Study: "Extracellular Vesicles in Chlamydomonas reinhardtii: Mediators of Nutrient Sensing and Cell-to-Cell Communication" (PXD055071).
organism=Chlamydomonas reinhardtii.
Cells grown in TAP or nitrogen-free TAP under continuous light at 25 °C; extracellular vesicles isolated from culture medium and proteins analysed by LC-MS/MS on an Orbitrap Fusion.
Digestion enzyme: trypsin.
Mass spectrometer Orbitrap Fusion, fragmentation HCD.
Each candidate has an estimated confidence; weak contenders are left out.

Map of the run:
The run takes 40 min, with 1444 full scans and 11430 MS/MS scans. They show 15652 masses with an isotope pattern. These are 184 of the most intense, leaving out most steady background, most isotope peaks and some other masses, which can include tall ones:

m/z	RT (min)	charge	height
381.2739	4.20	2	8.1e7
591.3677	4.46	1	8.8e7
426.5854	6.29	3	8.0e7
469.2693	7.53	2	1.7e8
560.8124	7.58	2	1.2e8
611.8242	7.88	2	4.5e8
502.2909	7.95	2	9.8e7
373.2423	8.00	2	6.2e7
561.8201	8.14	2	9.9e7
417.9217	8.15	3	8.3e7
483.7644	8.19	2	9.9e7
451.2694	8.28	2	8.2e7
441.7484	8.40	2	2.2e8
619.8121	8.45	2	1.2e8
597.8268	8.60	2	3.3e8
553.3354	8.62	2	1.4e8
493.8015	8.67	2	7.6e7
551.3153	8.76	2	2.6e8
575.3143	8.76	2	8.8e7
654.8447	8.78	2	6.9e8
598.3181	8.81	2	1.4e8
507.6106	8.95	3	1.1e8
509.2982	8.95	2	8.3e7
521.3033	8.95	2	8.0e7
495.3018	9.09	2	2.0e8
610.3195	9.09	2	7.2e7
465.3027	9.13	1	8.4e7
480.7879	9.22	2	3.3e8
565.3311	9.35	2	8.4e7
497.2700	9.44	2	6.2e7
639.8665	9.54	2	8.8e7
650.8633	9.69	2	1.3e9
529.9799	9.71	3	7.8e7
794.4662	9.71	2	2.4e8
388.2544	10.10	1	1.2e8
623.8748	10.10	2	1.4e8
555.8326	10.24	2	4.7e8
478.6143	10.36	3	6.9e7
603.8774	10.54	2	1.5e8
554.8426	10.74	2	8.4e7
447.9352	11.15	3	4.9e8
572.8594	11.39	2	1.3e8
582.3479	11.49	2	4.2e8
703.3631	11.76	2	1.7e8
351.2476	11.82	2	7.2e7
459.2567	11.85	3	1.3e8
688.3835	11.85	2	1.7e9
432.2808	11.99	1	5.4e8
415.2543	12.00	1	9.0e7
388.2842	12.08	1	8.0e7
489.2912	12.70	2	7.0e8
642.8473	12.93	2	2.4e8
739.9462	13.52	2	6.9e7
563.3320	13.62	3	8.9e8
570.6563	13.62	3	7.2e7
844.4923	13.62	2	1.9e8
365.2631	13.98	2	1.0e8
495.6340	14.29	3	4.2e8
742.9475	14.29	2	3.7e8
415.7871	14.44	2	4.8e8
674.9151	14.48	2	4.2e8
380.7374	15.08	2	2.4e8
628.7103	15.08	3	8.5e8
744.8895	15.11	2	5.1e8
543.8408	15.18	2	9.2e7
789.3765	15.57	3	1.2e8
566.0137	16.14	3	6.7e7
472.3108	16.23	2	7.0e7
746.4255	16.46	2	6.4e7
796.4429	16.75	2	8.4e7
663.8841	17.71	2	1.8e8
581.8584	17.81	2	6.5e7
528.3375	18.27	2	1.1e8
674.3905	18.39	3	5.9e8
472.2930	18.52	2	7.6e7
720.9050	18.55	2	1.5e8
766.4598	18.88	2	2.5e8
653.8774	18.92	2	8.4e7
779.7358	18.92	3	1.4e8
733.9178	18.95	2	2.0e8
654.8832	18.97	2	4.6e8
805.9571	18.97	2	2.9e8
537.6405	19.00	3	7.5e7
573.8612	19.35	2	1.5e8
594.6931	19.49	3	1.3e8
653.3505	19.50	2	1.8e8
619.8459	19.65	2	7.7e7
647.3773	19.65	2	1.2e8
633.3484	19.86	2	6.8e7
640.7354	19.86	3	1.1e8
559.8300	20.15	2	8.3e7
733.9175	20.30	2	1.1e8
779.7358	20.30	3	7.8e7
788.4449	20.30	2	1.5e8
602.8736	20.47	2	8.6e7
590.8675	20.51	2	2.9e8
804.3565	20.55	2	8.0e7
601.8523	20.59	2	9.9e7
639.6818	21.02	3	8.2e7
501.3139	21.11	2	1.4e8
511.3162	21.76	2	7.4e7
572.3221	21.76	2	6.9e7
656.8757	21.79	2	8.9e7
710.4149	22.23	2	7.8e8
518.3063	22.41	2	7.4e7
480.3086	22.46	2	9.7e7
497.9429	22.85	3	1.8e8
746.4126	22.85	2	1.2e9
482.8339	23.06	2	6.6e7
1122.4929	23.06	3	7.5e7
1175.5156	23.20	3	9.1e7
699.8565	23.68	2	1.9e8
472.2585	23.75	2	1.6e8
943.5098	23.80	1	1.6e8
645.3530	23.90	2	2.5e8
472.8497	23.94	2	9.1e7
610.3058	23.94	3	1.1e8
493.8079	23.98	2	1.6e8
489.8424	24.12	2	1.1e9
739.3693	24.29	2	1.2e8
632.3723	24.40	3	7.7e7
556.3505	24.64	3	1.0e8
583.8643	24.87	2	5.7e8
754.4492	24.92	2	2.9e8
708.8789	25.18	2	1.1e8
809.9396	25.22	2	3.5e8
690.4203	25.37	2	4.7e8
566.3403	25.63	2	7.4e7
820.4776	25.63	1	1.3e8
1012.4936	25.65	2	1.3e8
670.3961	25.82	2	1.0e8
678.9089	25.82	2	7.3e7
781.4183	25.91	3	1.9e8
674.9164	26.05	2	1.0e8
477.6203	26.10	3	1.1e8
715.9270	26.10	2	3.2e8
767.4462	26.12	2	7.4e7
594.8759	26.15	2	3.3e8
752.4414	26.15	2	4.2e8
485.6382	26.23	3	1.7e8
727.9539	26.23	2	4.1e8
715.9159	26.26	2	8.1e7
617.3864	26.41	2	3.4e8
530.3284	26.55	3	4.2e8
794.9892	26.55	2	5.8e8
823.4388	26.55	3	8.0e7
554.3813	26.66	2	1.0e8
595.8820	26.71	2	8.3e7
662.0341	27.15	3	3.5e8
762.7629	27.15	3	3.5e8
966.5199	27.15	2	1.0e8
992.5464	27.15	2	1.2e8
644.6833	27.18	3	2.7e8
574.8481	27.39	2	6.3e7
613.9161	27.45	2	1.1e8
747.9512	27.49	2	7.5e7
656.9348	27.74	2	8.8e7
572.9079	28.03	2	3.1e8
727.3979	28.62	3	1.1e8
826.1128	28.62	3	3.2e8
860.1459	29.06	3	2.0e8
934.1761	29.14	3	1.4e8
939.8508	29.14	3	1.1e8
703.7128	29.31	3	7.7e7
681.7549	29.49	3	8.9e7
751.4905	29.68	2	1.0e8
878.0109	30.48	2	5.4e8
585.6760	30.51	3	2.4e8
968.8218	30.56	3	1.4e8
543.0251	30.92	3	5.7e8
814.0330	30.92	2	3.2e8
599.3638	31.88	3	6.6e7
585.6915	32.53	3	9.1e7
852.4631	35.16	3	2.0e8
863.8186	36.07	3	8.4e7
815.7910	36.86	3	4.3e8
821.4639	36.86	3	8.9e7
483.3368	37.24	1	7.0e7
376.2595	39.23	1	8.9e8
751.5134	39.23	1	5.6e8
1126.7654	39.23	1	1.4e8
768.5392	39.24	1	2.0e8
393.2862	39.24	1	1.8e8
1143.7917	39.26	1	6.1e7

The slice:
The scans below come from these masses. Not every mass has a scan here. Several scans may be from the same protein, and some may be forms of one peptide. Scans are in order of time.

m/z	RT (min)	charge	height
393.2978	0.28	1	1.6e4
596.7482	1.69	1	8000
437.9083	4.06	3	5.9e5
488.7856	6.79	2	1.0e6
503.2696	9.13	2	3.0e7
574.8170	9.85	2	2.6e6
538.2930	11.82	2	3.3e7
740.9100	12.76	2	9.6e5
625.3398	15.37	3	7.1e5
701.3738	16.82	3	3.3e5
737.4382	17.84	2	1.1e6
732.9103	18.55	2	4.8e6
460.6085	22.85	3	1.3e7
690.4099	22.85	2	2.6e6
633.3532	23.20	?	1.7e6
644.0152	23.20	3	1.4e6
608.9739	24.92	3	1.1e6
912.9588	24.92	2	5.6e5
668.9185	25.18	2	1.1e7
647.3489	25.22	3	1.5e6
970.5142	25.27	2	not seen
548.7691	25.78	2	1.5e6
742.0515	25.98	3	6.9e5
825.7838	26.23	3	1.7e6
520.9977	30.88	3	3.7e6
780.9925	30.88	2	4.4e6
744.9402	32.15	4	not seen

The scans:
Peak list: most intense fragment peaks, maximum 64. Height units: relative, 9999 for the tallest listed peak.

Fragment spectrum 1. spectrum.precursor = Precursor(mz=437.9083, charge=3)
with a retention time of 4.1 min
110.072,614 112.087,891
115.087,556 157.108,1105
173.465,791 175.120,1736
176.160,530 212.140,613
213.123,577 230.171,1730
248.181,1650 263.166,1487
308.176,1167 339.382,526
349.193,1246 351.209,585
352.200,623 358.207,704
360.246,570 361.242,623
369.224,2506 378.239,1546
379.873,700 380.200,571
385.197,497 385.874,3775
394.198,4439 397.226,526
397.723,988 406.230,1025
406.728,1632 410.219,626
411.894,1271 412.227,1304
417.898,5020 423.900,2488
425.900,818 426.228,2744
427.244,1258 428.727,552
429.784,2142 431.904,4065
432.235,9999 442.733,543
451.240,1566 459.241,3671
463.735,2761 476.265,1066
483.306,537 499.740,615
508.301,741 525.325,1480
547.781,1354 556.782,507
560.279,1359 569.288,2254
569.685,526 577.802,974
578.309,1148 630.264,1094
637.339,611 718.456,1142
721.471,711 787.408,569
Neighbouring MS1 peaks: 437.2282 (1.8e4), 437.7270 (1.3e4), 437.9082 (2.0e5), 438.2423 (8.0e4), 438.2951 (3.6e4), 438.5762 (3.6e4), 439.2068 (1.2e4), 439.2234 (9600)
Potential peptides:
- [TMT6plex]-GGDRGDRPPR - likely
Protein: Plectin/eS10 N-terminal domain-containing protein (CHLRE_09g411100v5, A8J4Q3), if the peptide is right
Peak annotations:
| m/z | ion |
|---|---|
| 432.235 | prec-NH3^3 |
| 394.198 | b6^2 |
| 431.904 | prec-H2O^3 |
| 459.241 | b3 |
| 463.735 | b7-NH3^2 |
| 369.224 | y3 |
| 175.120 | y1 |
| 230.171 | whole tag |
| 263.166 | y4^2 |
| 525.325 | y4 |
| 427.244 | y7^2 |
| 349.193 | y6^2 |
| 308.176 | b4^2 |
| 157.108 | y1-H2O |
| 112.087 | immonium R-NH3 |
| 508.301 | y4-NH3 |
| 352.200 | y3-NH3 |
| 385.197 | b6-H2O^2 |

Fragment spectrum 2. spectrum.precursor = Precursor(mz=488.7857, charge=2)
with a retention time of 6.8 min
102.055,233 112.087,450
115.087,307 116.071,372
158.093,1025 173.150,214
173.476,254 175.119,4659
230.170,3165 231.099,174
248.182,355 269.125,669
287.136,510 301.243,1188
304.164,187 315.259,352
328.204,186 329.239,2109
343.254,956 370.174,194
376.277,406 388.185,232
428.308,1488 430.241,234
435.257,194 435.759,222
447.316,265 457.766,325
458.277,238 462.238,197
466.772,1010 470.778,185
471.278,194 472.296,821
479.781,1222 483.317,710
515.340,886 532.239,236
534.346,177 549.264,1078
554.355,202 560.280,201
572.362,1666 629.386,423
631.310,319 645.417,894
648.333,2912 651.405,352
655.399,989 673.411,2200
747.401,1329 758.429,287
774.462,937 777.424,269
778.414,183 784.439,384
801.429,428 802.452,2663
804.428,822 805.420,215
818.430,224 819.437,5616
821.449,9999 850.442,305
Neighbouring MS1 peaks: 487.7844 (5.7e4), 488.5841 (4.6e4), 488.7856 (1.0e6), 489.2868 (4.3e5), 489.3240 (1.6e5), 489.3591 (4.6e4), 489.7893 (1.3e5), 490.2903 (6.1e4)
Potential peptides:
- [TMT6plex]-VVSGTER - probable
Protein: FAS1 domain-containing protein (CHLRE_02g095130v5, A0A2K3E1V7)
Peak annotations:
| m/z | ion |
|---|---|
| 175.119 | y1 |
| 230.170 | whole tag |
| 648.333 | y6 |
| 802.452 | b6 |
| 673.411 | b5 |
| 329.239 | b1 |
| 572.362 | b4 |
| 428.308 | b2 |
| 479.781 | prec-H2O^2 |
| 301.243 | a1 |
| 549.264 | y5 |
| 158.093 | y1-NH3 |
| 655.399 | b5-H2O |
| 774.462 | a6 |
| 645.417 | a5 |
| 515.340 | b3 |
| 287.136 | y2-NH3 |
| 112.087 | immonium R-NH3 |
| 784.439 | b6-H2O |
| 631.310 | y6-NH3 |
| 532.239 | y5-NH3 |
| 102.055 | immonium E |
| 388.185 | y3-NH3 |
| 554.355 | b4-H2O |
| 304.164 | y2 |
| 231.099 | int(TE) |

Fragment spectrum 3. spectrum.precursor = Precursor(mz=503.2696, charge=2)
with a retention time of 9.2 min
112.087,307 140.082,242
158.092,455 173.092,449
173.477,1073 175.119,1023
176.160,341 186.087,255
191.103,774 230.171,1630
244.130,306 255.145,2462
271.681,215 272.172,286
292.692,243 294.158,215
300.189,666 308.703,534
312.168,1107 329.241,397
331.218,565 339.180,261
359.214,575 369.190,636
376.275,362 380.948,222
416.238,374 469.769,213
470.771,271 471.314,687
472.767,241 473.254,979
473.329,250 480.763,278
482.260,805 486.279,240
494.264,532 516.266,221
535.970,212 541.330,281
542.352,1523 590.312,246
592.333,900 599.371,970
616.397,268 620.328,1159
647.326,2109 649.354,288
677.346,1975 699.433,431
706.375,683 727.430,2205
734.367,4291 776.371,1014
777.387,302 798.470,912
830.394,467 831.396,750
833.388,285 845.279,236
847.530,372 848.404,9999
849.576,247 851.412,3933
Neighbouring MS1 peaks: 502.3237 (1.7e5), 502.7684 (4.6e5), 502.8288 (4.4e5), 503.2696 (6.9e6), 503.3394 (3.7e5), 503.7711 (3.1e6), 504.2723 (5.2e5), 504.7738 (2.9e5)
Potential peptides:
- [TMT6plex]-EGGFGGPR - confident
Protein: Plectin/eS10 N-terminal domain-containing protein (CHLRE_09g411100v5, A8J4Q3)
Peak annotations:
| m/z | ion |
|---|---|
| 734.367 | b6 |
| 255.145 | y2-NH3 |
| 647.326 | y7 |
| 677.346 | b5 |
| 230.171 | whole tag |
| 620.328 | b4 |
| 312.168 | y3-NH3 |
| 175.119 | y1 |
| 473.254 | b3 |
| 592.333 | a4 |
| 706.375 | a6 |
| 369.190 | y4-NH3 |
| 359.214 | b1 |
| 331.218 | a1 |
| 494.264 | prec-H2O^2 |
| 158.092 | y1-NH3 |
| 416.238 | b2 |
| 112.087 | immonium R-NH3 |
| 649.354 | a5 |
| 272.172 | y2 |
| 590.312 | y6 |
| 516.266 | y5-NH3 |

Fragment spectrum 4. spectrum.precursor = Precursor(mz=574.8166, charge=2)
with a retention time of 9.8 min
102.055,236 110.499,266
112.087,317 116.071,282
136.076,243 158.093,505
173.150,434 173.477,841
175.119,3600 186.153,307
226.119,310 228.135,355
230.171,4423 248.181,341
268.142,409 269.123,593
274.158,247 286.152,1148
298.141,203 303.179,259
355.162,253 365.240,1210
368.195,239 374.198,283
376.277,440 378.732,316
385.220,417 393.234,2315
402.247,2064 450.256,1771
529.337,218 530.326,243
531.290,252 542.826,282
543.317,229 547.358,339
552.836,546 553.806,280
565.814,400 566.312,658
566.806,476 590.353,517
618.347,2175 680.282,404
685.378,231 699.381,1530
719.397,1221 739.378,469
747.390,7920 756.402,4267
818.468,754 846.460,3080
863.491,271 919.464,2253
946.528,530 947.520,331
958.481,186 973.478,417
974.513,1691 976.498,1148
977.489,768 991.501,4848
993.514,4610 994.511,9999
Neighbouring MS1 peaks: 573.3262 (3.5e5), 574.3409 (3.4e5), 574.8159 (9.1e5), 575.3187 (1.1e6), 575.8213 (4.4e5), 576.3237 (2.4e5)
Potential peptides:
- [TMT6plex]-YGPAEVQR - confident
Protein: FAD dependent oxidoreductase domain-containing protein (CHLRE_06g310950v5, A0A2K3DRP2)
Peak annotations:
| m/z | ion |
|---|---|
| 747.390 | b5 |
| 230.171 | whole tag |
| 756.402 | y7 |
| 175.119 | y1 |
| 846.460 | b6 |
| 393.234 | b1 |
| 618.347 | b4 |
| 402.247 | y3 |
| 450.256 | b2 |
| 974.513 | b7 |
| 699.381 | y6 |
| 719.397 | a5 |
| 365.240 | a1 |
| 286.152 | y2-NH3 |
| 818.468 | a6 |
| 946.528 | a7 |
| 590.353 | a4 |
| 158.093 | y1-NH3 |
| 739.378 | y7-NH3 |
| 385.220 | y3-NH3 |
| 565.814 | prec-H2O^2 |
| 228.135 | int(VQ) |
| 112.087 | immonium R-NH3 |
| 226.119 | int(GPA) |
| 303.179 | y2 |
| 355.162 | int(GPAE) |
| 531.290 | y4 |
| 136.076 | immonium Y |
| 102.055 | immonium E |
| 298.141 | int(PAE) |

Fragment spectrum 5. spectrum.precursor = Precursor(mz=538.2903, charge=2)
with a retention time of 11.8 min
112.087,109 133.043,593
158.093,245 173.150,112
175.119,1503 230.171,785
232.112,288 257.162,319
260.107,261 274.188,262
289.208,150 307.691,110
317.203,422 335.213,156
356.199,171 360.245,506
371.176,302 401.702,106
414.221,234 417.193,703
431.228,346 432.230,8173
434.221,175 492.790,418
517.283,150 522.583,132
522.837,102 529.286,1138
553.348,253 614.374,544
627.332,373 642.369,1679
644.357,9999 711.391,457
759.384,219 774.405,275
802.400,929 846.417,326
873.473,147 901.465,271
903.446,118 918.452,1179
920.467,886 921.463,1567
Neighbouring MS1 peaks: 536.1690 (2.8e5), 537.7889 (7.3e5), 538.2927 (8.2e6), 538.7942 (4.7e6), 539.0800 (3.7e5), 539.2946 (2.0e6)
Potential peptides:
- [TMT6plex]-SDPIC[Carbamidomethyl]VR - confident
Protein: EGF-like domain-containing protein (CHLRE_12g489300v5, A0A2K3D287)
Peak annotations:
| m/z | ion |
|---|---|
| 644.357 | y5 |
| 432.230 | b2 |
| 642.369 | b4 |
| 175.119 | y1 |
| 529.286 | b3 |
| 802.400 | b5 |
| 230.171 | whole tag |
| 417.193 | y3-NH3 |
| 133.043 | immonium C(cam) |
| 614.374 | a4 |
| 317.203 | b1 |
| 627.332 | y5-NH3 |
| 257.162 | y2-NH3 |
| 371.176 | int(PIC[Carbamidomethyl]) |
| 232.112 | int(C[Carbamidomethyl]V-CO) |
| 774.405 | a5 |
| 901.465 | b6 |
| 274.188 | y2 |
| 260.107 | int(C[Carbamidomethyl]V) |
| 158.093 | y1-NH3 |
| 414.221 | b2-H2O |
| 759.384 | y6 |
| 434.221 | y3 |
| 289.208 | a1 |
| 873.473 | a6 |
| 112.087 | immonium R-NH3 |

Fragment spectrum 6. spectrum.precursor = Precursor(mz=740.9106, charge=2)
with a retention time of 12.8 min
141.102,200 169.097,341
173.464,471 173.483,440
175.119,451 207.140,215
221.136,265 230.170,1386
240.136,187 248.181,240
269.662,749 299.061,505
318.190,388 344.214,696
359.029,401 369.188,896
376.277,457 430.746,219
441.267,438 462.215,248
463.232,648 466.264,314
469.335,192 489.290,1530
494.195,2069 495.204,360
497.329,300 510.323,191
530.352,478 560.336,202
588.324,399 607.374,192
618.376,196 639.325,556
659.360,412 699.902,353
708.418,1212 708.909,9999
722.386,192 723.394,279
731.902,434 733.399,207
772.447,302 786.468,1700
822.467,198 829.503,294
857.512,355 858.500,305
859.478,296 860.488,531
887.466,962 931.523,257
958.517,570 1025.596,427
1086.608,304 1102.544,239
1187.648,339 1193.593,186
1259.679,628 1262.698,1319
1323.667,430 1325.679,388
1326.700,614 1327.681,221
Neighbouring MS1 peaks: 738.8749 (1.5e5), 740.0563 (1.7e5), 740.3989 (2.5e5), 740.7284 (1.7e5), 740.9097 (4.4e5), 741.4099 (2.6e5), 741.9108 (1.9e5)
Potential peptides:
- [TMT6plex]-TQEALDAM[Oxidation]K[TMT6plex] - probable
Protein: Glucose-1-phosphate adenylyltransferase (CHLRE_13g567950v5, A0A2K3CZF3)
Peak annotations:
| m/z | ion |
|---|---|
| 708.909 | prec-CH4SO^2 |
| 230.170 | whole tag |
| 887.466 | b6 |
| 958.517 | b7 |
| 530.352 | y3-CH4SO |
| 376.277 | y1 |
| 441.267 | b2-H2O |
| 731.902 | prec-H2O^2 |
| 659.360 | b4 |
| 588.324 | b3 |
| 1086.608 | y8-CH4SO |
| 772.447 | b5 |
| 859.478 | a6 |
| 829.503 | y6-CH4SO |
| 560.336 | a3 |
| 822.467 | y5 |

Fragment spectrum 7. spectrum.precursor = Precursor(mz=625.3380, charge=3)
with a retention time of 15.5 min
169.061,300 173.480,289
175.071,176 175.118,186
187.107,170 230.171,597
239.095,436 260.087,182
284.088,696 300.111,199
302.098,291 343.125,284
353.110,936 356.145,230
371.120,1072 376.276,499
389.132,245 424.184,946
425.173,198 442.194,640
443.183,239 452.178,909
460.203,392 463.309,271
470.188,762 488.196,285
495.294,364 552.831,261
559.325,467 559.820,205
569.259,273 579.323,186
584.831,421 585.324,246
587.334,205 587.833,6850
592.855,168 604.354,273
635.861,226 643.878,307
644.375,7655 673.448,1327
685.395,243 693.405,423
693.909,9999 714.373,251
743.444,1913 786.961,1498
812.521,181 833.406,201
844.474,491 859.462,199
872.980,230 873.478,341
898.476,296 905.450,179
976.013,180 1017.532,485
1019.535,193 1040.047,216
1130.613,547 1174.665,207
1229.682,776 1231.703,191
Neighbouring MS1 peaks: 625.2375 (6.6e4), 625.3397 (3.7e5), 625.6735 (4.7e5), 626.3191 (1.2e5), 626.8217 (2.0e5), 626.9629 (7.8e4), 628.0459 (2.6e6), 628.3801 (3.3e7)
Potential peptides:
- EGDSVVIGQC[Carbamidomethyl]RPLSK[TMT6plex] - confident
Protein: Small ribosomal subunit protein uS17 N-terminal domain-containing protein (CHLRE_12g514500v5, A8JHC3)
Peak annotations:
| m/z | ion |
|---|---|
| 693.909 | y10^2 |
| 644.375 | y9^2 |
| 587.833 | y8^2 |
| 743.444 | y11^2 |
| 786.961 | y12^2 |
| 673.448 | y4 |
| 371.120 | b4-H2O |
| 470.188 | b5-H2O |
| 284.088 | b3-H2O |
| 230.171 | whole tag |
| 376.276 | y1 |
| 844.474 | y13^2 |
| 559.325 | y7^2 |
| 460.203 | a5 |
| 495.294 | y6^2 |
| 873.478 | y14^2 13C |
| 169.061 | b2-H2O |
| 302.098 | b3 |
| 488.196 | b5 |
| 569.259 | b6-H2O |
| 463.309 | y2 |
| 389.132 | b4 |
| 685.395 | y10-NH3^2 |
| 872.980 | y14^2 |
| 635.861 | y9-NH3^2 |
| 1174.665 | y8 |
| 579.323 | y8-NH3^2 |
| 260.087 | int(GDS) |
| 812.521 | y5-NH3 |
| 187.107 | int(SV) |

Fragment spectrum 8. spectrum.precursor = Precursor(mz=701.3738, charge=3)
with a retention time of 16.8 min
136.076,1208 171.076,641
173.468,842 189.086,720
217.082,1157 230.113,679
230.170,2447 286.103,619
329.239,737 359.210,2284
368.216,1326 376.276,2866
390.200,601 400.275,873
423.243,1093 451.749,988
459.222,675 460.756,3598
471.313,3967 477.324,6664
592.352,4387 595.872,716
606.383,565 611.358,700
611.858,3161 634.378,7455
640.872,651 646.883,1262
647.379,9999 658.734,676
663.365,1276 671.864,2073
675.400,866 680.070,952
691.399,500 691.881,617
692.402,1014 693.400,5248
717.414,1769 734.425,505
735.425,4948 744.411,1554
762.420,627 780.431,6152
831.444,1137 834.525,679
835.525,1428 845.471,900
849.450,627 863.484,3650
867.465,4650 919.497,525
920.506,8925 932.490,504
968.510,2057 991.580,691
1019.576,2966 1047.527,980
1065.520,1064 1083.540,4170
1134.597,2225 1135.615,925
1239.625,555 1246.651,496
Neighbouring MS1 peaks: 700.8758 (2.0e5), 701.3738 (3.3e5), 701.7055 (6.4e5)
Potential peptides:
- [TMT6plex]-VAAYTQGVDTSSTDTK[TMT6plex] - confident
Protein: CCT-theta (CHLRE_03g168450v5, A8IF08)
Peak annotations:
| m/z | ion |
|---|---|
| 920.506 | b7 |
| 634.378 | b4 |
| 477.324 | y2 |
| 780.431 | y5 |
| 693.400 | y4 |
| 735.425 | b5 |
| 867.465 | y6 |
| 592.352 | y3 |
| 1083.540 | y8 |
| 471.313 | b3 |
| 863.484 | b6 |
| 1019.576 | b8 |
| 376.276 | y1 |
| 230.170 | whole tag |
| 1134.597 | b9 |
| 968.510 | y7 |
| 717.414 | b5-H2O |
| 136.076 | immonium Y |
| 217.082 | int(DT) |
| 1065.520 | y8-H2O |
| 845.471 | b6-H2O |
| 400.275 | b2 |
| 329.239 | b1 |
| 189.086 | int(TS) |
| 991.580 | a8 |
| 230.113 | int(TQ) |
| 171.076 | int(TS-H2O) |
| 762.420 | y5-H2O |
| 849.450 | y6-H2O |
| 606.383 | a4 |
| 1239.625 | y10 |

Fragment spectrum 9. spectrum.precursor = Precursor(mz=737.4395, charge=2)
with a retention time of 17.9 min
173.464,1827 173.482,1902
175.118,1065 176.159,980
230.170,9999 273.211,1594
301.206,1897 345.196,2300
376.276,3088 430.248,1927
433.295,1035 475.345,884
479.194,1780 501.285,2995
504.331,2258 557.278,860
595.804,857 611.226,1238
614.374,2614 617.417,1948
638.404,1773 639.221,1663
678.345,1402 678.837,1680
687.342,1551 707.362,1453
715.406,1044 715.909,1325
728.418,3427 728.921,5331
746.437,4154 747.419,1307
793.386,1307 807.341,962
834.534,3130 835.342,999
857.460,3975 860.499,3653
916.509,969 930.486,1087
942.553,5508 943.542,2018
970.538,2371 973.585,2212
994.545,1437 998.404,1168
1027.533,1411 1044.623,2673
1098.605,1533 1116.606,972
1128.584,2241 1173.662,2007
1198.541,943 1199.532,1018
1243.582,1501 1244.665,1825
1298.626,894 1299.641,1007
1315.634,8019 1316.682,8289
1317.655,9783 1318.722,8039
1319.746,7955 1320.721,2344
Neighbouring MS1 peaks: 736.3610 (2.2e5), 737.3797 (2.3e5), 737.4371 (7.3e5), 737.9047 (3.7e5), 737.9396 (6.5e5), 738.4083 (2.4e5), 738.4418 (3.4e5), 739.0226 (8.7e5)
Potential peptides:
- [TMT6plex]-AEAINEIQK[TMT6plex] - confident
Protein: Uncharacterized protein (CHLRE_12g550400v5, A8IYH1)
Peak annotations:
| m/z | ion |
|---|---|
| 230.170 | whole tag |
| 728.921 | prec-NH3^2 |
| 857.460 | b6 |
| 860.499 | y5 |
| 728.418 | b5 |
| 376.276 | y1 |
| 501.285 | b3 |
| 1044.623 | y7 |
| 614.374 | b4 |
| 970.538 | b7 |
| 504.331 | y2 |
| 973.585 | y6 |
| 1173.662 | y8 |
| 617.417 | y3 |
| 430.248 | b2 |
| 301.206 | b1 |
| 273.211 | a1 |
| 1098.605 | b8 |

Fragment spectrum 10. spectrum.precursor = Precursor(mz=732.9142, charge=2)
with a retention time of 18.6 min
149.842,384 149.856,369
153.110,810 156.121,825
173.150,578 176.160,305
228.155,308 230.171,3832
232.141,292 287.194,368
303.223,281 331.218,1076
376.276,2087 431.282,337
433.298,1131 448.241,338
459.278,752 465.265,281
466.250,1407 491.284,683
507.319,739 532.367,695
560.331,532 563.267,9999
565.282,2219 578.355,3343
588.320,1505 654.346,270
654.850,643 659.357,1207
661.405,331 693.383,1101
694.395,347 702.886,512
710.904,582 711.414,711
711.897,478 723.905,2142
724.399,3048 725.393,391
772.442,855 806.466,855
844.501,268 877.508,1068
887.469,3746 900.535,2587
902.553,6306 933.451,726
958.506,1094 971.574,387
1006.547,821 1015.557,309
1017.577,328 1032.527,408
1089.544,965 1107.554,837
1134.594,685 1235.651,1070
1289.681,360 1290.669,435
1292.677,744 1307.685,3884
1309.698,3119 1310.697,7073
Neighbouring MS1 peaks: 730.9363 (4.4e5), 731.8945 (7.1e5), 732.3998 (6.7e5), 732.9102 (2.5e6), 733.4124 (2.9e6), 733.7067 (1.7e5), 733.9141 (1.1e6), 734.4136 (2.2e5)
Against scan 6, the neutral mass is about 15.99 Da lighter. The peaks in common include that scan's b3, b4, b5, b6, b7 and y1. Shifted by that mass: that scan's y5 to 806.466.
Potential peptides:
- [TMT6plex]-TQEALDAMK[TMT6plex] - confident
Protein: Glucose-1-phosphate adenylyltransferase (CHLRE_13g567950v5, A0A2K3CZF3)
Peak annotations:
| m/z | ion |
|---|---|
| 230.171 | whole tag |
| 887.469 | b6 |
| 578.355 | y3 |
| 724.399 | prec-NH3^2 |
| 723.905 | prec-H2O^2 |
| 376.276 | y1 |
| 588.320 | b3 |
| 659.357 | b4 |
| 693.383 | y4 |
| 958.506 | b7 |
| 331.218 | b1 |
| 877.508 | y6 |
| 1089.544 | b8 |
| 772.442 | b5 |
| 806.466 | y5 |
| 1006.547 | y7 |
| 459.278 | b2 |
| 507.319 | y2 |
| 560.331 | a3 |
| 431.282 | a2 |
| 303.223 | a1 |

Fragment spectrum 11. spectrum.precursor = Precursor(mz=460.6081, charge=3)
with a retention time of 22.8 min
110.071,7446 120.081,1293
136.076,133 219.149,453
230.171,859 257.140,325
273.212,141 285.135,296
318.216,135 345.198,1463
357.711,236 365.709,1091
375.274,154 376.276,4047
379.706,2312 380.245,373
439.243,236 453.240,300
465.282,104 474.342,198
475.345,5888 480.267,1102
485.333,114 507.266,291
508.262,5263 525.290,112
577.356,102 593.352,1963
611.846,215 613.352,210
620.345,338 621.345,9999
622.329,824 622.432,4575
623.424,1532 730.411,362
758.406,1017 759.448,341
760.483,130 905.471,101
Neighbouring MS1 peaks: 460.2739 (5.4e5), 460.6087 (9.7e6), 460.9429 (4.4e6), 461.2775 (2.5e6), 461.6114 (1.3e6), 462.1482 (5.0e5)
Potential peptides:
- [TMT6plex]-DYLHFVK[TMT6plex] - confident
Protein: Small ribosomal subunit protein uS17 N-terminal domain-containing protein (CHLRE_12g514500v5, A8JHC3)
Peak annotations:
| m/z | ion |
|---|---|
| 621.345 | b3 |
| 110.071 | immonium H |
| 475.345 | y2 |
| 508.262 | b2 |
| 376.276 | y1 |
| 379.706 | b4^2 |
| 593.352 | a3 |
| 345.198 | b1 |
| 120.081 | immonium F |
| 480.267 | a2 |
| 758.406 | b4 |
| 230.171 | whole tag |
| 730.411 | a4 |
| 257.140 | int(HF-CO) |
| 453.240 | b5^2 |
| 285.135 | int(HF) |
| 136.076 | immonium Y |
| 905.471 | b5 |

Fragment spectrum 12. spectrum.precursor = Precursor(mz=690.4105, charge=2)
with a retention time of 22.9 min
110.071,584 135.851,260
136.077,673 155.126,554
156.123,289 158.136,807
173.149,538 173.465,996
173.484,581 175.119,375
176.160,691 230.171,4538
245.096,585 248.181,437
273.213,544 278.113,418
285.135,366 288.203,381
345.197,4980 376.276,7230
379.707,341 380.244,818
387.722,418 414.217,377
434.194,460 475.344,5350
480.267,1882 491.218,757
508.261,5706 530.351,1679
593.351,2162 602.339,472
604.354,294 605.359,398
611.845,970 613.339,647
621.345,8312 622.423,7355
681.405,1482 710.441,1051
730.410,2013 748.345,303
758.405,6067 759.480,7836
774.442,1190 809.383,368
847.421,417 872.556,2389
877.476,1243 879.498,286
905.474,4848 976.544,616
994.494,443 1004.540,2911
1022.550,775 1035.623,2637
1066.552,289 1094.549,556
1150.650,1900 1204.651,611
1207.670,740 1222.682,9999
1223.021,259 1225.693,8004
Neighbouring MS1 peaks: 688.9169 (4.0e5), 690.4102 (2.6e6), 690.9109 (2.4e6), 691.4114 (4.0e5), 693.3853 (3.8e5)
Same neutral mass as scan 11, in a different charge state and at about the same time. Recurring here: that scan's b1, b2, b3, b4, b4^2, b5, y1 and y2.
Potential peptides:
- [TMT6plex]-DYLHFVK[TMT6plex] - confident
Protein: Small ribosomal subunit protein uS17 N-terminal domain-containing protein (CHLRE_12g514500v5, A8JHC3)
Peak annotations:
| m/z | ion |
|---|---|
| 621.345 | b3 |
| 759.480 | y4 |
| 376.276 | y1 |
| 758.405 | b4 |
| 508.261 | b2 |
| 475.344 | y2 |
| 345.197 | b1 |
| 905.474 | b5 |
| 230.171 | whole tag |
| 1004.540 | b6 |
| 1035.623 | y6 |
| 872.556 | y5 |
| 593.351 | a3 |
| 730.410 | a4 |
| 480.267 | a2 |
| 681.405 | prec-H2O^2 |
| 877.476 | a5 |
| 380.244 | y4^2 |
| 136.077 | immonium Y |
| 976.544 | a6 |
| 110.071 | immonium H |
| 414.217 | int(YLH) |
| 285.135 | int(HF) |
| 379.707 | b4^2 |

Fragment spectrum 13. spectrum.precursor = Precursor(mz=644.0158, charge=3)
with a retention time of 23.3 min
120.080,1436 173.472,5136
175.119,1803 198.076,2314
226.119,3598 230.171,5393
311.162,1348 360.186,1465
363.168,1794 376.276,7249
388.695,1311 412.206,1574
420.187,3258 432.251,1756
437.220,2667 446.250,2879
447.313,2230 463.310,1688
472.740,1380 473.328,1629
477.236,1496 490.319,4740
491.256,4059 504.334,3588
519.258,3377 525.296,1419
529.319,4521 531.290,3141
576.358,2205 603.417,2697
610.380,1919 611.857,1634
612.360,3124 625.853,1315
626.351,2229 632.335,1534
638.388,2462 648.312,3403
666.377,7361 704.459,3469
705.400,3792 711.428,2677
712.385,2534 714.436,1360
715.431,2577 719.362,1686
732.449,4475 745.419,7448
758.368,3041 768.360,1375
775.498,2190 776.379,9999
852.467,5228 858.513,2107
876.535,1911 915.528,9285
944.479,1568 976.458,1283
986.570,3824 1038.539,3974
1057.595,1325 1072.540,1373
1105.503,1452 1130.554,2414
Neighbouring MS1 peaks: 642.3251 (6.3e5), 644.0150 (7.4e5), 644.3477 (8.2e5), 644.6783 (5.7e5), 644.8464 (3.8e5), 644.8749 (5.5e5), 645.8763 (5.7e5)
Potential peptides:
- [TMT6plex]-M[Oxidation]AAEAGPAAGLTIAEGVR - confident
Protein: FAD dependent oxidoreductase domain-containing protein (CHLRE_06g310950v5, A0A2K3DRP2)
Peak annotations:
| m/z | ion |
|---|---|
| 776.379 | b6 |
| 915.528 | y9 |
| 745.419 | y7 |
| 230.171 | whole tag |
| 986.570 | y10 |
| 226.119 | int(AGP) |
| 648.312 | b4 |
| 531.290 | y5 |
| 758.368 | b6-H2O |
| 712.385 | b6-CH4SO |
| 626.351 | y6-H2O |
| 858.513 | y8 |
| 175.119 | y1 |
| 719.362 | b5 |
| 944.479 | b8 |
| 1072.540 | b10 |
| 1057.595 | y11 |

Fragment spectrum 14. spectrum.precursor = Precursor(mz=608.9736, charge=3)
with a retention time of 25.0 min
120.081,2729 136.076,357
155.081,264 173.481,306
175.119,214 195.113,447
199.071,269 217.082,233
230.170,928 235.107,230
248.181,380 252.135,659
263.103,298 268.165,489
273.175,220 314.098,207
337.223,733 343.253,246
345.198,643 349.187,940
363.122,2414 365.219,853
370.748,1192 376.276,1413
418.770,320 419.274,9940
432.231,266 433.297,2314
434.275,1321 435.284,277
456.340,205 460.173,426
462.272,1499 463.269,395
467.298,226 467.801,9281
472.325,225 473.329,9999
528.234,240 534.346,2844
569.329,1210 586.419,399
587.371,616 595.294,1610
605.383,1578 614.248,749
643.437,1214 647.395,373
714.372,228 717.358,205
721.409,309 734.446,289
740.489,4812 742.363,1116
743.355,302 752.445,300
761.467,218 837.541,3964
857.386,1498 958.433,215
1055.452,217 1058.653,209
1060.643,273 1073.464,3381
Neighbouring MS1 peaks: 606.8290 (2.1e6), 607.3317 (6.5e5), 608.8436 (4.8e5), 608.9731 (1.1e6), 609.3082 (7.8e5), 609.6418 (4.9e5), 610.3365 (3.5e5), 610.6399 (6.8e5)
Potential peptides:
- [TMT6plex]-N[Deamidated]SYFDTDFATGK[TMT6plex] - confident
Protein: Pherophorin domain-containing protein (CHLRE_09g409901v5, A0A2K3DFJ2)
Peak annotations:
| m/z | ion |
|---|---|
| 1073.464 | b7 |
| 534.346 | y3 |
| 120.081 | immonium F |
| 433.297 | y2 |
| 595.294 | b3 |
| 605.383 | y4 |
| 857.386 | b5 |
| 376.276 | y1 |
| 742.363 | b4 |
| 230.170 | whole tag |
| 345.198 | b1 |
| 587.371 | y4-H2O |
| 136.076 | immonium Y |
| 752.445 | y5 |
| 734.446 | y5-H2O |
| 432.231 | b2 |
| 714.372 | a4 |
| 1055.452 | b7-H2O |
| 958.433 | b6 |

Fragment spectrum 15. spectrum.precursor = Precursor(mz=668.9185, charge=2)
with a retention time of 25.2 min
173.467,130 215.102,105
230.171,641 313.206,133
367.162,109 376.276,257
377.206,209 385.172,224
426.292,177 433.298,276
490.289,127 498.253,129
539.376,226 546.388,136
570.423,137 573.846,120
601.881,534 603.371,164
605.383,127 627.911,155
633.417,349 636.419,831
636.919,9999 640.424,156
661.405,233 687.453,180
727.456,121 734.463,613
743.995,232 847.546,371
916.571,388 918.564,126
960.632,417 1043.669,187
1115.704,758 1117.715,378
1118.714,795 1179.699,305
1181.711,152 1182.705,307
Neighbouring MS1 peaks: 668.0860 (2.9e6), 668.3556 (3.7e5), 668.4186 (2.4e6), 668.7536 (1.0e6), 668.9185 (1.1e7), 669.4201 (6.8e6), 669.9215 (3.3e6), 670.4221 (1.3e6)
Potential peptides:
- [TMT6plex]-M[Oxidation]LLTSLGK[TMT6plex] - probable
Protein: Pherophorin domain-containing protein (CHLRE_09g409901v5, A0A2K3DFJ2)
Peak annotations:
| m/z | ion |
|---|---|
| 636.919 | prec-CH4SO^2 |
| 230.171 | whole tag |
| 734.463 | y5 |
| 960.632 | y7 |
| 847.546 | y6 |
| 633.417 | y4 |
| 433.298 | y2 |
| 376.276 | y1 |
| 539.376 | b3-CH4SO |
| 377.206 | b1 |
| 426.292 | b2-CH4SO |
| 603.371 | b3 |
| 640.424 | b4-CH4SO |
| 490.289 | b2 |
| 727.456 | b5-CH4SO |

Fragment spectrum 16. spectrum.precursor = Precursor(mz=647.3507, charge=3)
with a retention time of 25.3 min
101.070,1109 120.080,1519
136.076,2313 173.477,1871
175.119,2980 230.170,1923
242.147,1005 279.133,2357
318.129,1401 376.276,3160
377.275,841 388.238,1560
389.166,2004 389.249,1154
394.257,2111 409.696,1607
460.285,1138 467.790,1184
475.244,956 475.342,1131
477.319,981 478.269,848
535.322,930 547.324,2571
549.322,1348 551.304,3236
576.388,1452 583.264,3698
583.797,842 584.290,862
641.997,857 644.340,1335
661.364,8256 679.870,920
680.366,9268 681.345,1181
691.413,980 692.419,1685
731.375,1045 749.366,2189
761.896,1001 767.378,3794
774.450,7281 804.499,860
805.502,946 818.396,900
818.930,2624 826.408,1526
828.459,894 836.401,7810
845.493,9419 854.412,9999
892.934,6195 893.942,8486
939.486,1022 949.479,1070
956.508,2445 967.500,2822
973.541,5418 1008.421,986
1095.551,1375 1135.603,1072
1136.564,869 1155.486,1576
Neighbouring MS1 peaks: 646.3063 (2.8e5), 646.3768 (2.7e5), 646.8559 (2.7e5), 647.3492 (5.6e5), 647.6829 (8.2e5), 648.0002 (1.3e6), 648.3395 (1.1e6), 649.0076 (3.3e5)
Potential peptides:
- [TMT6plex]-SAYESSLQALNSATLR - confident
Protein: ATP citrate synthase (CHLRE_02g088600v5, A0A2K3E135)
Peak annotations:
| m/z | ion |
|---|---|
| 854.412 | b6 |
| 845.493 | y8 |
| 661.364 | y6 |
| 836.401 | b6-H2O |
| 774.450 | y7 |
| 973.541 | y9 |
| 767.378 | b5 |
| 551.304 | b3 |
| 175.119 | y1 |
| 967.500 | b7 |
| 547.324 | y5 |
| 956.508 | y9-NH3 |
| 136.076 | immonium Y |
| 749.366 | b5-H2O |
| 230.170 | whole tag |
| 388.238 | b2 |
| 1095.551 | b8 |
| 644.340 | y6-NH3 |
| 389.249 | y3 |
| 460.285 | y4 |
| 101.070 | immonium Q |
| 949.479 | b7-H2O |
| 828.459 | y8-NH3 |
| 478.269 | y9-H2O^2 |

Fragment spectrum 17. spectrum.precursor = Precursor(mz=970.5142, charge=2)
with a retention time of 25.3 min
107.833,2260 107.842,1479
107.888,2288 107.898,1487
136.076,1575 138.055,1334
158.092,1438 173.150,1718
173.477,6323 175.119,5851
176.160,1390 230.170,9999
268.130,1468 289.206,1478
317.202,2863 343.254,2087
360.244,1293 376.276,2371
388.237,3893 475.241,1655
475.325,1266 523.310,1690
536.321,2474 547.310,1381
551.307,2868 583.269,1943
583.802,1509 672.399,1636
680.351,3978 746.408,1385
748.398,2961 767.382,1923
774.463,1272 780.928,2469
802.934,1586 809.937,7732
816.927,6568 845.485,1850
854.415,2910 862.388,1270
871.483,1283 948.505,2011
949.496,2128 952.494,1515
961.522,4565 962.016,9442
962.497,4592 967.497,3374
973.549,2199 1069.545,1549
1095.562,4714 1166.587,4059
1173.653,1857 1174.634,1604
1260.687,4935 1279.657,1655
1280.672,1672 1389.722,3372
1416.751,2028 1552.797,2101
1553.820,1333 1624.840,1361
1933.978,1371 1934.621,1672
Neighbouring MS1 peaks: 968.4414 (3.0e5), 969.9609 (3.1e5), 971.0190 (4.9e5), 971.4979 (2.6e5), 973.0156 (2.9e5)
The same neutral mass as scan 16, in a different charge state and at about the same time. Shared peaks include that scan's b5, b6, b7, b8, y1, y5, y8 and y9.
Potential peptides:
- [TMT6plex]-SAYESSLQALNSATLR - probable
Protein: ATP citrate synthase (CHLRE_02g088600v5, A0A2K3E135)
Peak annotations:
| m/z | ion |
|---|---|
| 230.170 | whole tag |
| 962.016 | prec-NH3^2 |
| 175.119 | y1 |
| 1260.687 | y12 |
| 1095.562 | b8 |
| 961.522 | prec-H2O^2 |
| 1166.587 | b9 |
| 680.351 | b4 |
| 388.237 | b2 |
| 967.497 | b7 |
| 1389.722 | y13 |
| 854.415 | b6 |
| 551.307 | b3 |
| 317.202 | b1 |
| 973.549 | y9 |
| 949.496 | b7-H2O |
| 1552.797 | y14 |
| 767.382 | b5 |
| 1173.653 | y11 |
| 845.485 | y8 |
| 523.310 | a3 |
| 1280.672 | b10 13C |
| 1279.657 | b10 |
| 136.076 | immonium Y |
| 289.206 | a1 |
| 158.092 | y1-NH3 |
| 547.310 | y5 |
| 360.244 | a2 |

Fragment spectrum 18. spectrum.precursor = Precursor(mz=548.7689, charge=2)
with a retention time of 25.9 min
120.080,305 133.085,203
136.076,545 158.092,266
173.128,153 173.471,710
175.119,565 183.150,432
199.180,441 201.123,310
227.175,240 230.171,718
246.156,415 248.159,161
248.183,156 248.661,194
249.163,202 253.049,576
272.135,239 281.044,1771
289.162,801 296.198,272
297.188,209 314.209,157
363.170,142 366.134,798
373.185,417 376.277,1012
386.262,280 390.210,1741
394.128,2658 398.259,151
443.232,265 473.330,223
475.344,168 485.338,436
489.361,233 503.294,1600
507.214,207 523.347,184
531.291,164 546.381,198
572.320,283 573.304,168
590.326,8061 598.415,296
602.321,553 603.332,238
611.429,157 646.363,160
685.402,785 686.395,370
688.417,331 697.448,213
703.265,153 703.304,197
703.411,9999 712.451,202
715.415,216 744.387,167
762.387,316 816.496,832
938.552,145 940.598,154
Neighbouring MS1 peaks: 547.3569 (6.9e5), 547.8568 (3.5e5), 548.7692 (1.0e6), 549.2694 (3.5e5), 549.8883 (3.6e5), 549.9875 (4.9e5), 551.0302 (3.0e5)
Potential peptides: unassigned

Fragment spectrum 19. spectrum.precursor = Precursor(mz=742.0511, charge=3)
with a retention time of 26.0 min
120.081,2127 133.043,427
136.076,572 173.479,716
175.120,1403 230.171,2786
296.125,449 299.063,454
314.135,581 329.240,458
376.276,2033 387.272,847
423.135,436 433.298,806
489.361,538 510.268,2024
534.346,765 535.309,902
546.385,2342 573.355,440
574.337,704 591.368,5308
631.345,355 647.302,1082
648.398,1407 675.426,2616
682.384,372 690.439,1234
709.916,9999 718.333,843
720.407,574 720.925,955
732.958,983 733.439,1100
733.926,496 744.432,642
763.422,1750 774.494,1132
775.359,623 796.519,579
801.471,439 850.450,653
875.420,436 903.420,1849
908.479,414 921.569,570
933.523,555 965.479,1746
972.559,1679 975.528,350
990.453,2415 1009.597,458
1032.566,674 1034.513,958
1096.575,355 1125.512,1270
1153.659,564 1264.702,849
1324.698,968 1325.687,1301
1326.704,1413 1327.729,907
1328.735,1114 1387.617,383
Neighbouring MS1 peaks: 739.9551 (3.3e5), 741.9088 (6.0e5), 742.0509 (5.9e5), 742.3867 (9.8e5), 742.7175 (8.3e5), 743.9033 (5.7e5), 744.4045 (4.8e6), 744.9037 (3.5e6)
Potential peptides:
- [TMT6plex]-AAC[Carbamidomethyl]DAGQSPSEFVEGLK[TMT6plex] - confident
Protein: ATP citrate synthase (CHLRE_02g088600v5, A0A2K3E135)
Peak annotations:
| m/z | ion |
|---|---|
| 230.171 | whole tag |
| 675.426 | y4 |
| 990.453 | b8 |
| 546.385 | y3 |
| 120.081 | immonium F |
| 376.276 | y1 |
| 903.420 | b7 |
| 774.494 | y5 |
| 647.302 | b4 |
| 718.333 | b5 |
| 775.359 | b6 |
| 314.135 | int(PSE) |
| 921.569 | y6 |
| 489.361 | y2 |
| 296.125 | int(PSE-H2O) |
| 875.420 | a7 |
| 133.043 | immonium C(cam) |

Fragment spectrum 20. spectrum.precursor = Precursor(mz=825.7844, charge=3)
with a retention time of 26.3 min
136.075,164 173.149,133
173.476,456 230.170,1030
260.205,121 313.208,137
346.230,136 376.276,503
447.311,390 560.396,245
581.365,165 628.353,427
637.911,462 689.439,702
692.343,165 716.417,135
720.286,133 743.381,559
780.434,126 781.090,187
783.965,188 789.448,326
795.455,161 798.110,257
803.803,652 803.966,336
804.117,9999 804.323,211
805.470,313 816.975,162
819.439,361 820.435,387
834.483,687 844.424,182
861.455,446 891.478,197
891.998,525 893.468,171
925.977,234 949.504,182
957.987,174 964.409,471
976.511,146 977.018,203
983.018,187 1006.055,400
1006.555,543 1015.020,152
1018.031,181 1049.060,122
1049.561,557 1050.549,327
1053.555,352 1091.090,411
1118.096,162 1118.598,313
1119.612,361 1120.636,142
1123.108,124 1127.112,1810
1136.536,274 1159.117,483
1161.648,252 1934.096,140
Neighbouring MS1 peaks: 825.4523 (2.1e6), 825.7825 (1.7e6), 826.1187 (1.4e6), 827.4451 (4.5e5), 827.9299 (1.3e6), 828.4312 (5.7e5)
Potential peptides:
- [TMT6plex]-M[Oxidation]SLDDTYELK[TMT6plex]DEIAK[TMT6plex] isolated at M+1 - confident
Protein: Band 7 domain-containing protein (CHLRE_16g690879v5, A0A2K3CW89)
Peak annotations:
| m/z | ion |
|---|---|
| 804.117 | prec-CH4SO^3 |
| 230.170 | whole tag |
| 689.439 | y4 |
| 834.483 | y10^2 |
| 743.381 | b5-CH4SO |
| 1049.561 | y14^2 |
| 1006.555 | y13^2 13C |
| 891.998 | y11^2 |
| 376.276 | y1 |
| 637.911 | y7^2 |
| 628.353 | b4-CH4SO |
| 1006.055 | y13^2 |
| 447.311 | y2 |
| 819.439 | prec-H2O^3 |
| 1136.536 | b8-CH4SO |
| 560.396 | y3 |
| 783.965 | y9^2 |
| 844.424 | b6-CH4SO |
| 949.504 | y12^2 |
| 957.987 | b12^2 |
| 893.468 | b11^2 |
| 692.343 | b4 |
| 581.365 | y6^2 |
| 136.075 | immonium Y |

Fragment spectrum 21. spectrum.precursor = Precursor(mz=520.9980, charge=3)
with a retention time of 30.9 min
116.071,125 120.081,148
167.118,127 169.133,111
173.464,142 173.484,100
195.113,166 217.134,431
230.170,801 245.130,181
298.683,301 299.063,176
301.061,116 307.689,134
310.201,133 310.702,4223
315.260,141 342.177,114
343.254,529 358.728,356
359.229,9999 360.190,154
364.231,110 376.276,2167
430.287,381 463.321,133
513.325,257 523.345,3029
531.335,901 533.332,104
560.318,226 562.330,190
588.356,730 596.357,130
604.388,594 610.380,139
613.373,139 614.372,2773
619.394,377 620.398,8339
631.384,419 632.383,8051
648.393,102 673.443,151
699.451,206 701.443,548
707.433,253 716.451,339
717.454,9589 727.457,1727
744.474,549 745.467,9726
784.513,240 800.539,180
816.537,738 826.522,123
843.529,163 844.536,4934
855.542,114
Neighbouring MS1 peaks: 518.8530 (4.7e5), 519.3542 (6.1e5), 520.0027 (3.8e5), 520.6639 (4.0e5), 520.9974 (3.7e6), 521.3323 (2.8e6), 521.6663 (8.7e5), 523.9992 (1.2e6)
Potential peptides:
- [TMT6plex]-LSTTIVPPFK[TMT6plex] - confident
Protein: Uncharacterized protein (CHLRE_16g680300v5, A8J3V5)
Peak annotations:
| m/z | ion |
|---|---|
| 359.229 | y4^2 |
| 745.467 | b5 |
| 717.454 | y4 |
| 620.398 | y3 |
| 632.383 | b4 |
| 844.536 | b6 |
| 310.702 | y3^2 |
| 523.345 | y2 |
| 614.372 | b4-H2O |
| 376.276 | y1 |
| 727.457 | b5-H2O |
| 531.335 | b3 |
| 230.170 | whole tag |
| 816.537 | a6 |
| 604.388 | a4 |
| 343.254 | b1 |
| 217.134 | int(PF-CO) |
| 430.287 | b2 |
| 513.325 | b3-H2O |
| 245.130 | int(PF) |
| 195.113 | int(PP) |
| 120.081 | immonium F |
| 315.260 | a1 |
| 167.118 | int(PP-CO) |
| 826.522 | b6-H2O |

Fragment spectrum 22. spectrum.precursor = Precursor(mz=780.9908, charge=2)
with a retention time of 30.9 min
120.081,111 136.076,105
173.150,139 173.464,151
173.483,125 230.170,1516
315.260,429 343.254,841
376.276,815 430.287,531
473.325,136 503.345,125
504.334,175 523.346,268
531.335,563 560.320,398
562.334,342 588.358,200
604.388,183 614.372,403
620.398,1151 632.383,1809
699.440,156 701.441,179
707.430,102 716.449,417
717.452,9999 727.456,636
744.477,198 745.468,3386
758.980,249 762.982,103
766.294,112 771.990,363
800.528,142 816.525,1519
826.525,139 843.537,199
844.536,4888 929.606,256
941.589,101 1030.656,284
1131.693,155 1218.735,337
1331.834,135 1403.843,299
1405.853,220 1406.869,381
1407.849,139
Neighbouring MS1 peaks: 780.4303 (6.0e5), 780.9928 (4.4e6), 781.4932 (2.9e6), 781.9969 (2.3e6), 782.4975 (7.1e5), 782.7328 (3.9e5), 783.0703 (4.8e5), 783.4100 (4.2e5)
The same neutral mass as scan 21, in a different charge state and at about the same time. The peaks in common include that scan's b3, b4, b5, b6, y1, y2, y3 and y4.
Potential peptides:
- [TMT6plex]-LSTTIVPPFK[TMT6plex] - confident
Protein: Uncharacterized protein (CHLRE_16g680300v5, A8J3V5)
Peak annotations:
| m/z | ion |
|---|---|
| 717.452 | y4 |
| 844.536 | b6 |
| 745.468 | b5 |
| 632.383 | b4 |
| 816.525 | y5 |
| 230.170 | whole tag |
| 620.398 | y3 |
| 343.254 | b1 |
| 376.276 | y1 |
| 727.456 | b5-H2O |
| 531.335 | b3 |
| 430.287 | b2 |
| 315.260 | a1 |
| 614.372 | b4-H2O |
| 771.990 | prec-H2O^2 |
| 1218.735 | y9 |
| 1030.656 | y7 |
| 523.346 | y2 |
| 929.606 | y6 |
| 604.388 | a4 |
| 699.440 | y4-H2O |
| 1131.693 | y8 |
| 826.525 | b6-H2O |
| 503.345 | a3 |
| 120.081 | immonium F |
| 941.589 | b7 |

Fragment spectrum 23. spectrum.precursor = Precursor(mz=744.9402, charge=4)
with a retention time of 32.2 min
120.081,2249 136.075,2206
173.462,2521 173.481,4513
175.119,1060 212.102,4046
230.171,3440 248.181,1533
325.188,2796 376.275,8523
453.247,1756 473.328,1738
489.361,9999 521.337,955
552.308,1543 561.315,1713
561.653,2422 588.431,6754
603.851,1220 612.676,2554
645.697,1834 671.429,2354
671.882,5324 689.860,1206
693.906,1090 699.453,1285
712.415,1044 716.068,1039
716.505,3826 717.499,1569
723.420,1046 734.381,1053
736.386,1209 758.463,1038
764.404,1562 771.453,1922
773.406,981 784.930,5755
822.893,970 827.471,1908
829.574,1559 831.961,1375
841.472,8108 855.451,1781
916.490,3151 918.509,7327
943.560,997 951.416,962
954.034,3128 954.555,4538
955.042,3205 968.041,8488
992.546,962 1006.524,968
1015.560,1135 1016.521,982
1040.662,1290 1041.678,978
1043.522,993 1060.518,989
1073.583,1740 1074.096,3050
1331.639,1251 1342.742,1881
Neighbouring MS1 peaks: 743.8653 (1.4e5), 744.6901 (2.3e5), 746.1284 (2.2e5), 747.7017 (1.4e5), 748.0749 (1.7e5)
Potential peptides:
- [TMT6plex]-DFNLK[TMT6plex]EHPEIPGVPNLQVIK[TMT6plex] isolated at M+2 - probable
Protein: Plectin/eS10 N-terminal domain-containing protein (CHLRE_09g411100v5, A8J4Q3)
Peak annotations:
| m/z | ion |
|---|---|
| 489.361 | y2 |
| 376.275 | y1 |
| 968.041 | b13^2 |
| 841.472 | b10^2 |
| 918.509 | b12^2 |
| 588.431 | y3 |
| 784.930 | b9^2 |
| 671.882 | b7^2 |
| 212.102 | int(PN) |
| 230.171 | whole tag |
| 325.188 | int(PNL) |
| 612.676 | b12^3 |
| 561.653 | b10^3 13C |
| 120.081 | immonium F |
| 1342.742 | b7 |
| 645.697 | b13^3 |
| 453.247 | int(PNLQ) |
| 1073.583 | b15^2 |
| 561.315 | b10^3 |
| 829.574 | y5 |
| 1040.662 | y7 |
| 716.068 | b15^3 |

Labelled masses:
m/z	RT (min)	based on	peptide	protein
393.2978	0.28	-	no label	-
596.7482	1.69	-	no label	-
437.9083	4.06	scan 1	[TMT6plex]-GGDRGDRPPR (uncertain)	Plectin/eS10 N-terminal domain-containing protein (A8J4Q3), if the peptide is right
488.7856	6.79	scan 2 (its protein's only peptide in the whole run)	[TMT6plex]-VVSGTER	FAS1 domain-containing protein (A0A2K3E1V7) (rests on one peptide)
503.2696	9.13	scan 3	[TMT6plex]-EGGFGGPR	Plectin/eS10 N-terminal domain-containing protein (A8J4Q3)
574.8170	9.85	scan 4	[TMT6plex]-YGPAEVQR	FAD dependent oxidoreductase domain-containing protein (A0A2K3DRP2)
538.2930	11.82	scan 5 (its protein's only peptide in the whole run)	[TMT6plex]-SDPIC[Carbamidomethyl]VR	EGF-like domain-containing protein (A0A2K3D287) (rests on one peptide)
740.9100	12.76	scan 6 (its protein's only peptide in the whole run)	[TMT6plex]-TQEALDAM[Oxidation]K[TMT6plex]	Glucose-1-phosphate adenylyltransferase (A0A2K3CZF3) (rests on one peptide)
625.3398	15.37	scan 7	EGDSVVIGQC[Carbamidomethyl]RPLSK[TMT6plex]	Small ribosomal subunit protein uS17 N-terminal domain-containing protein (A8JHC3)
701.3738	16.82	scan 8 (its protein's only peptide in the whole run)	[TMT6plex]-VAAYTQGVDTSSTDTK[TMT6plex]	CCT-theta (A8IF08) (rests on one peptide)
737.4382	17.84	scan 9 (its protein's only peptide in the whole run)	[TMT6plex]-AEAINEIQK[TMT6plex]	Uncharacterized protein (A8IYH1) (rests on one peptide)
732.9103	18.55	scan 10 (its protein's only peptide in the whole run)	[TMT6plex]-TQEALDAMK[TMT6plex]	Glucose-1-phosphate adenylyltransferase (A0A2K3CZF3) (rests on one peptide)
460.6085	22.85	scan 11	[TMT6plex]-DYLHFVK[TMT6plex]	Small ribosomal subunit protein uS17 N-terminal domain-containing protein (A8JHC3)
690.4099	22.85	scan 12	[TMT6plex]-DYLHFVK[TMT6plex]	Small ribosomal subunit protein uS17 N-terminal domain-containing protein (A8JHC3)
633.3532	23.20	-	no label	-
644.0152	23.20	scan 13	[TMT6plex]-M[Oxidation]AAEAGPAAGLTIAEGVR	FAD dependent oxidoreductase domain-containing protein (A0A2K3DRP2)
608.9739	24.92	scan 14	[TMT6plex]-N[Deamidated]SYFDTDFATGK[TMT6plex]	Pherophorin domain-containing protein (A0A2K3DFJ2)
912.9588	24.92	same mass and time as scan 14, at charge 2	[TMT6plex]-N[Deamidated]SYFDTDFATGK[TMT6plex]	Pherophorin domain-containing protein (A0A2K3DFJ2)
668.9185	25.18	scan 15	[TMT6plex]-M[Oxidation]LLTSLGK[TMT6plex]	Pherophorin domain-containing protein (A0A2K3DFJ2)
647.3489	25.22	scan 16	[TMT6plex]-SAYESSLQALNSATLR	ATP citrate synthase (A0A2K3E135)
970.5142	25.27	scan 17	[TMT6plex]-SAYESSLQALNSATLR	ATP citrate synthase (A0A2K3E135)
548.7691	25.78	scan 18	no label	-
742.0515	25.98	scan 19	[TMT6plex]-AAC[Carbamidomethyl]DAGQSPSEFVEGLK[TMT6plex]	ATP citrate synthase (A0A2K3E135)
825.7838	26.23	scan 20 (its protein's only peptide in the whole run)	[TMT6plex]-M[Oxidation]SLDDTYELK[TMT6plex]DEIAK[TMT6plex] isolated at M+1	Band 7 domain-containing protein (A0A2K3CW89) (rests on one peptide)
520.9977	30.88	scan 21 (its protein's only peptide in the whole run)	[TMT6plex]-LSTTIVPPFK[TMT6plex]	Uncharacterized protein (A8J3V5) (rests on one peptide)
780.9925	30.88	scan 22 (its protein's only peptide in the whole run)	[TMT6plex]-LSTTIVPPFK[TMT6plex]	Uncharacterized protein (A8J3V5) (rests on one peptide)
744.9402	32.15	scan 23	[TMT6plex]-DFNLK[TMT6plex]EHPEIPGVPNLQVIK[TMT6plex] isolated at M+2	Plectin/eS10 N-terminal domain-containing protein (A8J4Q3)

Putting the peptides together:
- Scans 3 and 23: 2 peptides of Plectin/eS10 N-terminal domain-containing protein (CHLRE_09g411100v5, A8J4Q3). These scans cover residues 26-45 and 118-125 of its 173 residues. Scan 1 may belong here too.
- Scans 4 and 13: 2 peptides of FAD dependent oxidoreductase domain-containing protein (CHLRE_06g310950v5, A0A2K3DRP2). These scans cover residues 129-136 and 240-257 of its 567 residues.
- Scans 7, 11 and 12: 2 peptides of Small ribosomal subunit protein uS17 N-terminal domain-containing protein (CHLRE_12g514500v5, A8JHC3). These scans cover residues 89-95 and 119-133 of its 156 residues.
- Scans 14 and 15: 2 peptides of Pherophorin domain-containing protein (CHLRE_09g409901v5, A0A2K3DFJ2). These scans cover residues 112-119 and 143-154 of its 313 residues.
- Scans 16, 17 and 19: 2 peptides of ATP citrate synthase (CHLRE_02g088600v5, A0A2K3E135). These scans cover residues 90-105 and 461-477 of its 608 residues.